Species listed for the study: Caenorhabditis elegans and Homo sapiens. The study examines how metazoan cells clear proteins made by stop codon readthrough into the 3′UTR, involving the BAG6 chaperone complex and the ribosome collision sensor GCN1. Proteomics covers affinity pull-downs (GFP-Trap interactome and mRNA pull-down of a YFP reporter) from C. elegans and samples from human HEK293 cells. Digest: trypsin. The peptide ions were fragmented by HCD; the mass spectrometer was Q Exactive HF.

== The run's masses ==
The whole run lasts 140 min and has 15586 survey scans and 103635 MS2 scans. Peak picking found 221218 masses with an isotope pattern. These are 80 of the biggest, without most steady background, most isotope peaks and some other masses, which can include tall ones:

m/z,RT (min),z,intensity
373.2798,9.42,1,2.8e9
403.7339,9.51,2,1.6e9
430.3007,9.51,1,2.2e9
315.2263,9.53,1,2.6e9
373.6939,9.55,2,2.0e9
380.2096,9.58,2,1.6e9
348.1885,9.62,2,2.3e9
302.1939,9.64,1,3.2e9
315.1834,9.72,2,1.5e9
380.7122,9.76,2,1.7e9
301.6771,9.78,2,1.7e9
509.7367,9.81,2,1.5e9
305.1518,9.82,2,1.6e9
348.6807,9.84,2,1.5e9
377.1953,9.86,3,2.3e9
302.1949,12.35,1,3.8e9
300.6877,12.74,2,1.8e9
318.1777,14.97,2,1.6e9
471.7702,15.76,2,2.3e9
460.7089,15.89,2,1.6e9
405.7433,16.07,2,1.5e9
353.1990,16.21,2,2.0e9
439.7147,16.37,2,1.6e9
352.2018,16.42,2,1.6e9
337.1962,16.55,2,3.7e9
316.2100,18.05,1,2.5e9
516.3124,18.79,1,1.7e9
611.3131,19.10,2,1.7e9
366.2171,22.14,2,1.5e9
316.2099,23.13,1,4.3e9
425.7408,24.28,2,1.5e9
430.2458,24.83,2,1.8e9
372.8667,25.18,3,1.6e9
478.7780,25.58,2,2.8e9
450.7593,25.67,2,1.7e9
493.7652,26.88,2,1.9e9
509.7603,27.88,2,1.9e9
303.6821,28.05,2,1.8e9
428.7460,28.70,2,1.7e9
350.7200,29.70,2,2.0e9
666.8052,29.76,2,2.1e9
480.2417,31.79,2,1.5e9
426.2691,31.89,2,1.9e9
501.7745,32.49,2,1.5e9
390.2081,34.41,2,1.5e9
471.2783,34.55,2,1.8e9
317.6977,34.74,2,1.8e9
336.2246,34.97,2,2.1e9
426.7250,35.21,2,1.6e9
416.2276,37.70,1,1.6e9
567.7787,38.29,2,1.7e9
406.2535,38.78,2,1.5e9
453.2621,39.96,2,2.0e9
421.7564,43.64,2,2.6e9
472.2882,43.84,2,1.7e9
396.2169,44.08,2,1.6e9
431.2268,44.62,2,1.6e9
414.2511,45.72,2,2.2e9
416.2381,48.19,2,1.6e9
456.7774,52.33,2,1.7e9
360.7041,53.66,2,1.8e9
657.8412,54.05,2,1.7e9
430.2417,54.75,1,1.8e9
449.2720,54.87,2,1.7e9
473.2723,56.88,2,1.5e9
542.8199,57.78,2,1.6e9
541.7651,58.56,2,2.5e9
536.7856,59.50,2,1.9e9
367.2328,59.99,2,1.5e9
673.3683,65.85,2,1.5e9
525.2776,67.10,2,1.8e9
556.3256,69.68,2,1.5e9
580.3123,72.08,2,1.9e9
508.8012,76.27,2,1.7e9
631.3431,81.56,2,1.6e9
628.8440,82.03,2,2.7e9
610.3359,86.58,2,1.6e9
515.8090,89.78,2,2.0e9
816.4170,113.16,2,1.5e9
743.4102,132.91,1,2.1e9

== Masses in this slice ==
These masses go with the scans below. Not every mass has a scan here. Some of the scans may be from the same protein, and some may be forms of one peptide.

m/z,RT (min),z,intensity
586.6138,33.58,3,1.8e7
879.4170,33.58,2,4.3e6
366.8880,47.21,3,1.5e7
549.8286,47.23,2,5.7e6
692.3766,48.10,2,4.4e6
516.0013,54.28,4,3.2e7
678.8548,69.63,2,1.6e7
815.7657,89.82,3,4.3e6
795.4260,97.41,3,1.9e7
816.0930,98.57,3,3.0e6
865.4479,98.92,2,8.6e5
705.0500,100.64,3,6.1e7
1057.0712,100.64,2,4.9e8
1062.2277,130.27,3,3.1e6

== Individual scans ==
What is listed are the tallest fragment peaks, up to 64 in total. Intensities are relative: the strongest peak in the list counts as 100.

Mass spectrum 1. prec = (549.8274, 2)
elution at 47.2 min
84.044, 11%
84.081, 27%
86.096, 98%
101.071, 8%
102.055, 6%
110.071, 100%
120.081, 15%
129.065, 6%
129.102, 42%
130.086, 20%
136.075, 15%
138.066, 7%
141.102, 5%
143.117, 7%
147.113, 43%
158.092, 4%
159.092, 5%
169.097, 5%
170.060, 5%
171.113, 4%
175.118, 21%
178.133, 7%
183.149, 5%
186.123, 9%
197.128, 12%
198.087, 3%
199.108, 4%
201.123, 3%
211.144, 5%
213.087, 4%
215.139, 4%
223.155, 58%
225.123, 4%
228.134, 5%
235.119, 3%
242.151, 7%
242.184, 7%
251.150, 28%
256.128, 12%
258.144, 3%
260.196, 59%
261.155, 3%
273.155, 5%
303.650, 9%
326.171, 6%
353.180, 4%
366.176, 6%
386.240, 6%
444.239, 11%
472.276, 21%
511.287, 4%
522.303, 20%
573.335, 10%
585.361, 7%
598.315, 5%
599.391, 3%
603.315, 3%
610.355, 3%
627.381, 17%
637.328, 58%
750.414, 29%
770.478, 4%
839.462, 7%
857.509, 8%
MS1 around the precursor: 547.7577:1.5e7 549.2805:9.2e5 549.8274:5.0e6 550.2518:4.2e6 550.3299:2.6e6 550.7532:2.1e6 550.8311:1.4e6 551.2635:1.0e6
Fragment annotation:
y(1) +K	147.113
y(2) +L	260.196
y(4) +PD	472.276
y(5) +L	585.361
y(6) +K[+57.0215]	770.478
y(7) +S	857.509
b(2) +AG	129.065
b(3) +L	242.151
b(6) +SK[+57.0215]L	627.381
b(8) +PD	839.462
y(1)-H2O	129.102
y(1)-NH3	130.086
y(2)-H2O	242.184
b(6)-NH3	610.355
a(2)	101.071
a(6)	599.391
internal-GLS	258.144
internal-LPD	326.171
internal-LSK[+57.0215]	386.240
internal-K[+57.0215]LPD	511.287
immonium K-NH3	84.081
immonium L/I	86.096
Candidate: AGLSK[+57.0215]LPDLK (0.90)
From: Mitochondrial import receptor subunit TOM20 homolog (TOMM20, Q15388, Homo sapiens)

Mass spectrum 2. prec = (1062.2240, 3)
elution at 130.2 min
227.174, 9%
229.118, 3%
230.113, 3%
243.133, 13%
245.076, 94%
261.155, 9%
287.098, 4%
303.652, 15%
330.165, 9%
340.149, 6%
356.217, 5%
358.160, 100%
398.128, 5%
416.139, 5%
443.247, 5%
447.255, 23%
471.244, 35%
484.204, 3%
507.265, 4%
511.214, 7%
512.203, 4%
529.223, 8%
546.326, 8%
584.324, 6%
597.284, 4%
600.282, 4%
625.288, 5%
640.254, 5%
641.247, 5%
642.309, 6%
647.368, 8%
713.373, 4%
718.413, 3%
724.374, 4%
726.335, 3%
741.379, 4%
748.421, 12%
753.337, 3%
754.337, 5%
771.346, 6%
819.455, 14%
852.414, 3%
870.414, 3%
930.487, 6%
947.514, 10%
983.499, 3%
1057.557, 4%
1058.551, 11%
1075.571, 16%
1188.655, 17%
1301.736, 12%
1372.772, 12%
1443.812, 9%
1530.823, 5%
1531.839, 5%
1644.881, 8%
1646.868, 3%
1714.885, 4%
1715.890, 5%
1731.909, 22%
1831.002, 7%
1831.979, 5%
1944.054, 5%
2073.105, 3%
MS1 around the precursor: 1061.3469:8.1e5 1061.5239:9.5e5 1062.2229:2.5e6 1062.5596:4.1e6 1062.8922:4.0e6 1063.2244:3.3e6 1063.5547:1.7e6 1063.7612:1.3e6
Fragment annotation:
y(2) +NK	261.155
y(3) +K[+58.0055]	447.255
y(4) +V	546.326
y(5) +T	647.368
y(6) +T	748.421
y(7) +A	819.455
y(8) +Q	947.514
y(9) +Q	1075.571
y(10) +I	1188.655
y(11) +L	1301.736
y(12) +A	1372.772
y(13) +A	1443.812
y(14) +S	1530.823
y(15) +N	1644.881
y(16) +S	1731.909
y(17) +V	1831.002
y(18) +L	1944.054
y(19) +E	2073.105
b(2) +DE	245.076
b(3) +L	358.160
b(4) +I	471.244
b(5) +L	584.324
b(6) +E	713.373
y(8)-NH3	930.487
y(9)-H2O	1057.557
y(9)-NH3	1058.551
y(16)-NH3	1714.885
b(3)-H2O	340.149
a(3)	330.165
a(4)	443.247
internal-LI	227.174
internal-DI	229.118
internal-SAA	230.113
internal-EL	243.133
internal-GND	287.098
internal-ELI	356.217
internal-EGND	416.139
y(14) isotope	1531.839
y(16)-NH3 isotope	1715.890
Candidate: DELILEGNDIELVSNSAALIQQATTVK[+58.0055]NK (0.75)
From: Large ribosomal subunit protein uL6 (RPL9, P32969, Homo sapiens), if the peptide is right

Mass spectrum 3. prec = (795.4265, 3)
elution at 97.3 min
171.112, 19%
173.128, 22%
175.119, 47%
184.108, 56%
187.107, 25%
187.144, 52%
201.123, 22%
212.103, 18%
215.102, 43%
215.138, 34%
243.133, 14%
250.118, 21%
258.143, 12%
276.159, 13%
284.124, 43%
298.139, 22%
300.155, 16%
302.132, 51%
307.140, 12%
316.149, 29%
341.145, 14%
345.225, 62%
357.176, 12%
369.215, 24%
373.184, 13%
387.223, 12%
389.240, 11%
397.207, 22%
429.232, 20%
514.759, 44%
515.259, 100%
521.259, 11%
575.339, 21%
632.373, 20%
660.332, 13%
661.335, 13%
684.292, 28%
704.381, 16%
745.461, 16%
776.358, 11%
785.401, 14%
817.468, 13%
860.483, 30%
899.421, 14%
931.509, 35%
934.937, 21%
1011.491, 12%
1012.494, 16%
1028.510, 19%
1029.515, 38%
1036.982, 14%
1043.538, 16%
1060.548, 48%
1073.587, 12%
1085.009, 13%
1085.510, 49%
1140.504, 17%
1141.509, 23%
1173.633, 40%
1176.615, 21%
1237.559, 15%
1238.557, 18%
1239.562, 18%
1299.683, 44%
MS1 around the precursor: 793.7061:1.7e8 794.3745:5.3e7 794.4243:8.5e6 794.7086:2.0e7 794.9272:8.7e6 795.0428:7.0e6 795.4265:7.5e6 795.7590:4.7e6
Fragment annotation:
y(1) +R	175.119
y(5)	632.373
y(6) +I	745.461
y(7) +D	860.483
y(9) +NV	1073.587
y(11) +PE	1299.683
b(2) +TI	215.138
a(2)	187.144
Candidate: TILSNQTVDIPENVDITLK[+58.0055]GR (0.35)
From: Large ribosomal subunit protein uL6 (RPL9, P32969, Homo sapiens), if the peptide is right

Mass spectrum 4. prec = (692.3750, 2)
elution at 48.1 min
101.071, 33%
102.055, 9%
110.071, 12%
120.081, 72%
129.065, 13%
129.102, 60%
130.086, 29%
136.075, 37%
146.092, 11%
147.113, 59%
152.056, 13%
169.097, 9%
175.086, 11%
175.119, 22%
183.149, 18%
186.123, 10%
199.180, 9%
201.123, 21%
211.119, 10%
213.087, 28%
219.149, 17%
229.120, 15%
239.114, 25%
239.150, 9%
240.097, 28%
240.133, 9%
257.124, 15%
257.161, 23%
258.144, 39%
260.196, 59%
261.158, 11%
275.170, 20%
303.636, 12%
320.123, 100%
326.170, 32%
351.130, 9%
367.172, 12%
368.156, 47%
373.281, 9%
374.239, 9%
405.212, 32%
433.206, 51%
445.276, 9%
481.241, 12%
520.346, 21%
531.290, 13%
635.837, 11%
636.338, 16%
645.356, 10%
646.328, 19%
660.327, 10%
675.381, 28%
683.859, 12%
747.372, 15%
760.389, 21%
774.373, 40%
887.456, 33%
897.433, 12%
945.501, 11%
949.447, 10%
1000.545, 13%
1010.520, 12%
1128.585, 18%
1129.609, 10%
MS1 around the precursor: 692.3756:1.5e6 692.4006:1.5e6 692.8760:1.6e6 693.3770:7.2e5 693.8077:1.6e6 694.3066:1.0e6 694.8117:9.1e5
Fragment annotation:
y(1) +K	147.113
y(2) +Q	275.170
y(3) +V	374.239
y(4) +A	445.276
y(6) +AE	645.356
y(7) +D	760.389
y(8) +K[+57.0215]	945.501
y(11)(2+) +PDL	635.837
b(3) +LPD	326.170
b(9)	1010.520
y(1)-H2O	129.102
y(1)-NH3	130.086
y(2)-H2O	257.161
y(2)-NH3	258.144
a(2)	183.149
precursor-NH3(2+)	683.859
immonium Q	101.071
immonium E	102.055
y(11)(2+) isotope	636.338
Candidate: LPDLK[+57.0215]DAEAVQK (0.75)
From: Mitochondrial import receptor subunit TOM20 homolog (TOMM20, Q15388, Homo sapiens), if the peptide is right

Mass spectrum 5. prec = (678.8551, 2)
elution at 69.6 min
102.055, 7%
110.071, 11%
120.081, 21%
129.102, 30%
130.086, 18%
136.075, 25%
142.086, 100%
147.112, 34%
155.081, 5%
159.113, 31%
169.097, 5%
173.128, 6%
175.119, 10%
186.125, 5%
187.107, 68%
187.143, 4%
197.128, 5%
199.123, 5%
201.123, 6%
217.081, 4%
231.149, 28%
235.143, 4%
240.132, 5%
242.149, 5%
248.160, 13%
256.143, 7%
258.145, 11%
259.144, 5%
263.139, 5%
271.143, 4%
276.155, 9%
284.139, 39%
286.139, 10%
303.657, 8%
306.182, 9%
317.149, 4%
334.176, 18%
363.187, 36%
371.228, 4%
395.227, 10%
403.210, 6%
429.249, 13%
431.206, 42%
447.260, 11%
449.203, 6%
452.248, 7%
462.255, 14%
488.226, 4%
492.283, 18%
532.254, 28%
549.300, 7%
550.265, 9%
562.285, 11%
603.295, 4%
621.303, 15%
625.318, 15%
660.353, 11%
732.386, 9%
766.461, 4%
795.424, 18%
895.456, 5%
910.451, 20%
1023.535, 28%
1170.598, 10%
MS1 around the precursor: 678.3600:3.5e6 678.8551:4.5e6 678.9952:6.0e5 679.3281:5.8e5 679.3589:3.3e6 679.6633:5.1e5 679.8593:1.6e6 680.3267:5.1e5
Fragment annotation:
y(1) +K	147.112
y(2) +E	276.155
y(3) +S	363.187
y(4) +V	462.255
y(5) +Y	625.318
y(7) +GI	795.424
y(8) +D	910.451
y(9) +L	1023.535
y(10) +F	1170.598
b(2) +K[+58.0055]F	334.176
b(3) +L	447.260
b(4) +D	562.285
b(6) +GI	732.386
b(7) +Y	895.456
y(1)-H2O	129.102
y(1)-NH3	130.086
y(2)-H2O	258.145
b(2)-NH3	317.149
b(3)-H2O	429.249
a(1)	159.113
a(2)	306.182
internal-LDG	286.139
internal-DGIY	449.203
immonium E	102.055
immonium F	120.081
immonium Y	136.075
Candidate: K[+58.0055]FLDGIYVSEK (0.75)
From: Large ribosomal subunit protein uL6 (RPL9, P32969, Homo sapiens) (or a close relative), if the peptide is right

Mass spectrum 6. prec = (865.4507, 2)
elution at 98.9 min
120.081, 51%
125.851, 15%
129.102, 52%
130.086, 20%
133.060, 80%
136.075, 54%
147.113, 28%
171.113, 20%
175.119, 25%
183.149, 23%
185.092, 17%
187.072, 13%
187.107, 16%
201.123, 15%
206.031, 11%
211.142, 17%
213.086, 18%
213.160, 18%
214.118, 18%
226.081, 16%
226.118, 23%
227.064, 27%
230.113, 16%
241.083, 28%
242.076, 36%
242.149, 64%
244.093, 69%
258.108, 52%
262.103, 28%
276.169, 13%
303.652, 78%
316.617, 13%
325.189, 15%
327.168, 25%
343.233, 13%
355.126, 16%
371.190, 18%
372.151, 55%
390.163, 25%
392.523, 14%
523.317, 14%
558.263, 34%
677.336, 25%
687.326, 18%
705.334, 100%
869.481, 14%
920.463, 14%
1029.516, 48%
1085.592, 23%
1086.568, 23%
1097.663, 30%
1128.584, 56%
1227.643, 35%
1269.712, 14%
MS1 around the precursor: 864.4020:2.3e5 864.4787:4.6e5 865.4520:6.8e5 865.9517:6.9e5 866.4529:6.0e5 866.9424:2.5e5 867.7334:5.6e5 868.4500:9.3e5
Fragment annotation:
y(1) +N	133.060
y(2) +E	262.103
y(3) +Q	390.163
b(2) +SV	187.107
b(5) +YAH	558.263
b(6) +F	705.334
b(9) +PIN	1029.516
b(10) +V	1128.584
b(11) +V	1227.643
y(2)-H2O	244.093
y(3)-H2O	372.151
b(6)-H2O	687.326
a(6)	677.336
internal-PI-CO	183.149
internal-PI	211.142
internal-VI	213.160
internal-NV	214.118
internal-QE-CO	230.113
internal-IQ	242.149
internal-QE	258.108
internal-PIN	325.189
internal-IQE	371.190
immonium F	120.081
immonium Y	136.075
Candidate: SVYAHFPINVVIQEN (0.99)
From: Large ribosomal subunit protein uL6 (RPL9, P32969, Homo sapiens)

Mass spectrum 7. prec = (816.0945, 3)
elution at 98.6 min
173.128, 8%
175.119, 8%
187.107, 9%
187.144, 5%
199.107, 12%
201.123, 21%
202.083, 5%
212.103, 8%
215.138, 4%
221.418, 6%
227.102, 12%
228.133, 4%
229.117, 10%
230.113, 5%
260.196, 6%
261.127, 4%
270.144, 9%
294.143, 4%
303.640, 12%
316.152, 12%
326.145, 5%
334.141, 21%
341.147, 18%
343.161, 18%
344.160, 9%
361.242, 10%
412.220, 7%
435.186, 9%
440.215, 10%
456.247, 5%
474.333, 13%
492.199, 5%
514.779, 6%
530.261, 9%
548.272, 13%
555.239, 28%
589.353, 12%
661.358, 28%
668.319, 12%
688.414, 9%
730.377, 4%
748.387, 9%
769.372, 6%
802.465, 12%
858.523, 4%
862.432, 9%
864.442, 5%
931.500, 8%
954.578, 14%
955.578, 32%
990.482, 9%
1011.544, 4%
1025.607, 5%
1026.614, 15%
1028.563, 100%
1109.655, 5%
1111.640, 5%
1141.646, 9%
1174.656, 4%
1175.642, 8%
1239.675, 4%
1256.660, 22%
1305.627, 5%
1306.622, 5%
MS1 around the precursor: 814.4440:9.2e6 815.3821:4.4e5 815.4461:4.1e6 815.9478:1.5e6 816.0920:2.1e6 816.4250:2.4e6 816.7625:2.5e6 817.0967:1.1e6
Fragment annotation:
y(2) +LK	260.196
y(3) +T	361.242
y(4) +I	474.333
y(5) +D	589.353
y(6) +V	688.414
y(7) +N	802.465
y(8) +E	931.500
y(9) +P	1028.563
y(9)(2+)	514.779
y(10) +I	1141.646
y(11) +D	1256.660
b(2) +M[+15.9949]K[+58.0055]	334.141
b(3) +T	435.186
b(4) +I	548.272
b(5) +L	661.358
b(6) +S	748.387
b(7) +N	862.432
b(8) +Q	990.482
b(11) +TVD	1305.627
y(9)-NH3	1011.544
b(2)-CH4SO	270.144
b(4)-H2O	530.261
b(6)-H2O	730.377
internal-LS-CO	173.128
internal-TI-CO	187.144
internal-PE-CO	199.107
internal-LS	201.123
internal-SN	202.083
internal-QT-H2O	212.103
internal-TI	215.138
internal-PE	227.102
internal-DI	229.117
internal-QT	230.113
internal-ENV	343.161
internal-PENV	440.215
internal-PENVD	555.239
internal-PENVDI	668.319
b(11) isotope	1306.622
Candidate: M[+15.9949]K[+58.0055]TILSNQTVDIPENVDITLK (0.75)
From: Large ribosomal subunit protein uL6 (RPL9, P32969, Homo sapiens), if the peptide is right

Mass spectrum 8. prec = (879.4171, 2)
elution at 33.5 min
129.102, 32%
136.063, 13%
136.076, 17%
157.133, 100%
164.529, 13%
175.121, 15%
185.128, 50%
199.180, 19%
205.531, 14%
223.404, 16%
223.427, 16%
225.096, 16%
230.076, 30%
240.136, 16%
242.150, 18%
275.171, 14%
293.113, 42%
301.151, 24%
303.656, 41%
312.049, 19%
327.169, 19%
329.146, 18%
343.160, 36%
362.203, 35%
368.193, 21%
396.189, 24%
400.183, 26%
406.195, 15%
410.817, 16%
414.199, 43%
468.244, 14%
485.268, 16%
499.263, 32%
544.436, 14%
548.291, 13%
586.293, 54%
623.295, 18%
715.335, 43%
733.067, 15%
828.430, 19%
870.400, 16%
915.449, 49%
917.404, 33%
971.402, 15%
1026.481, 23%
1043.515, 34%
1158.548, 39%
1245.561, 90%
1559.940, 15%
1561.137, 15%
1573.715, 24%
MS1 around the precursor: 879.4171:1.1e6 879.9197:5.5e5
Fragment annotation:
y(2) +QK	275.171
y(3) +S	362.203
y(4) +H	499.263
y(5) +S	586.293
y(7) +LE	828.430
y(8) +S	915.449
y(10) +DQ	1158.548
y(11) +S	1245.561
y(11)(2+)	623.295
y(15)	1573.715
b(2) +AL	185.128
b(3) +G	242.150
b(5) +GD	414.199
b(8) +VSD	715.335
b(11) +QSL	1043.515
y(1)-H2O	129.102
b(5)-H2O	396.189
b(11)-NH3	1026.481
a(2)	157.133
precursor-H2O(2+)	870.400
internal-GGD	230.076
internal-GGDV	329.146
internal-LGGD	343.160
Candidate: ALGGDVSDQSLESHSQK (0.99)
From: G patch domain-containing protein 8 (GPATCH8, Q9UKJ3, Homo sapiens)

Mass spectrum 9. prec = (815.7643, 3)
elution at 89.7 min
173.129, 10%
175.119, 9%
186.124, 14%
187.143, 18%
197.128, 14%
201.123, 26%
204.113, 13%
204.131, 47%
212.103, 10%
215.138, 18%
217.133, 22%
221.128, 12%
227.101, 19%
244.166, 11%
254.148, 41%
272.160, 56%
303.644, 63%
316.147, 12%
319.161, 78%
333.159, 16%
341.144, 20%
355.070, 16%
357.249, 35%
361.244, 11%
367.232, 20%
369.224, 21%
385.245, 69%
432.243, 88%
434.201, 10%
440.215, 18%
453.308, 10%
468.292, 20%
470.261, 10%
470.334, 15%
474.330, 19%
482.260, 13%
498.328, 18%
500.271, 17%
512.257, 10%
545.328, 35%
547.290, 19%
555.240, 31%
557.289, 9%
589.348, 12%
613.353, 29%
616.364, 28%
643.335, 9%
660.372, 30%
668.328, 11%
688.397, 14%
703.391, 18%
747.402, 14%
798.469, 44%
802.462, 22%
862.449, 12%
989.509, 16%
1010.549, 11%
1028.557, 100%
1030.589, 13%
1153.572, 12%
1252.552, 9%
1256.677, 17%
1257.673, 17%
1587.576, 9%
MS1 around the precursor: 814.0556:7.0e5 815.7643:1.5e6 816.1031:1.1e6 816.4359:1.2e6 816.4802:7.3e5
Fragment annotation:
y(3) +TLK	361.244
y(4) +I	474.330
y(5) +D	589.348
y(7) +NV	802.462
y(9) +PE	1028.557
y(11) +DI	1256.677
b(2) +M[+15.9949]K[+57.0215]	333.159
b(3) +T	434.201
b(4) +I	547.290
b(5) +L	660.372
b(6) +S	747.402
b(8) +NQ	989.509
y(9)-H2O	1010.549
y(11) isotope	1257.673
Candidate: M[+15.9949]K[+57.0215]TILSNQTVDIPENVDITLK (0.65); else [+57.0215]-M[+15.9949]KTILSNQTVDIPENVDITLK (0.10)
From: Large ribosomal subunit protein uL6 (RPL9, P32969, Homo sapiens), if the peptide is right

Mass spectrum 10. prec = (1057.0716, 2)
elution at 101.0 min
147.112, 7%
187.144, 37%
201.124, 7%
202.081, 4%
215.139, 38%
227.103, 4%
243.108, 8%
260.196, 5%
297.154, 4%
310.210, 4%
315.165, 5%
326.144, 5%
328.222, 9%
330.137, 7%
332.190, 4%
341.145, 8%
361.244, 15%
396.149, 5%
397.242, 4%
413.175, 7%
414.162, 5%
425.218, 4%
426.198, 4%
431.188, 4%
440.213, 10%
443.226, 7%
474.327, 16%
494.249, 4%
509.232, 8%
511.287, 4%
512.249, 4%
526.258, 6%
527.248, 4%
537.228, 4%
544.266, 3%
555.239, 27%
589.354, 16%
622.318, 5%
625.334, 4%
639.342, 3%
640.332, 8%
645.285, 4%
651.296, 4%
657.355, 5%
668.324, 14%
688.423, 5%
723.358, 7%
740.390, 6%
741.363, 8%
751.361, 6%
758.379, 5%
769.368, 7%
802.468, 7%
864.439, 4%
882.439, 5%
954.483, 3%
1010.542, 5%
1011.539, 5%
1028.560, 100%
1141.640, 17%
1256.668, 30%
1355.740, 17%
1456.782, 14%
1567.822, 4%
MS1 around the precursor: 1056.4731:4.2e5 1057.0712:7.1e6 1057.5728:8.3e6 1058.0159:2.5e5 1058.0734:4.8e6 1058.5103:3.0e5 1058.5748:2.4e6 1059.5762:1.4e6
Fragment annotation:
y(1) +K	147.112
y(2) +L	260.196
y(3) +T	361.244
y(4) +I	474.327
y(5) +D	589.354
y(6) +V	688.423
y(7) +N	802.468
y(9) +PE	1028.560
y(10) +I	1141.640
y(11) +D	1256.668
y(12) +V	1355.740
y(13) +T	1456.782
b(2) +TI	215.139
b(3) +L	328.222
b(6) +SNQ	657.355
y(9)-H2O	1010.542
y(9)-NH3	1011.539
y(14)-NH3	1567.822
b(3)-H2O	310.210
b(4)-H2O	397.242
b(5)-H2O	511.287
b(6)-H2O	639.342
b(6)-NH3	640.332
b(7)-H2O	740.390
b(9)-H2O	954.483
a(2)	187.144
internal-LS	201.124
internal-SN	202.081
internal-PE	227.103
internal-NQ	243.108
internal-LSN-H2O	297.154
internal-LSN	315.165
internal-SNQ	330.137
internal-PEN	341.145
internal-SNQT	431.188
internal-PENV	440.213
internal-LSNQ	443.226
internal-PENVD	555.239
internal-PENVDI	668.324
Candidate: TILSNQTVDIPENVDITLK (0.99)
From: Large ribosomal subunit protein uL6 (RPL9, P32969, Homo sapiens)

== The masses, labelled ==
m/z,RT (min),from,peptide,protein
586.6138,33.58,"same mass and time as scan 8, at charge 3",ALGGDVSDQSLESHSQK,GPATCH8
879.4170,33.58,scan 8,ALGGDVSDQSLESHSQK,GPATCH8
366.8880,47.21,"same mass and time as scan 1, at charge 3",AGLSK[+57.0215]LPDLK,TOMM20
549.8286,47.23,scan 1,AGLSK[+57.0215]LPDLK,TOMM20
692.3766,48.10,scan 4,LPDLK[+57.0215]DAEAVQK (uncertain),"TOMM20, if the peptide is right"
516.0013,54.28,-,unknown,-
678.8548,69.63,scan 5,K[+58.0055]FLDGIYVSEK (uncertain),"RPL9 (or a close relative), if the peptide is right"
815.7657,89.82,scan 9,M[+15.9949]K[+57.0215]TILSNQTVDIPENVDITLK (uncertain),"RPL9, if the peptide is right"
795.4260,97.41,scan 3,TILSNQTVDIPENVDITLK[+58.0055]GR (only a guess),"RPL9, if the peptide is right"
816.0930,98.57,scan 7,M[+15.9949]K[+58.0055]TILSNQTVDIPENVDITLK (uncertain),"RPL9, if the peptide is right"
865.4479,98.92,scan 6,SVYAHFPINVVIQEN,RPL9
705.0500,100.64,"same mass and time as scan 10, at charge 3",TILSNQTVDIPENVDITLK,RPL9
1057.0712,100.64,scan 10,TILSNQTVDIPENVDITLK,RPL9
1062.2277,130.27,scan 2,DELILEGNDIELVSNSAALIQQATTVK[+58.0055]NK (uncertain),"RPL9, if the peptide is right"

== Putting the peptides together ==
- Scans 6 and 10: 2 peptides of Large ribosomal subunit protein uL6 (RPL9, P32969, Homo sapiens). These scans cover residues 3-21 and 94-108 of its 192 residues. Scans 2, 3, 5, 7 and 9 may belong here too.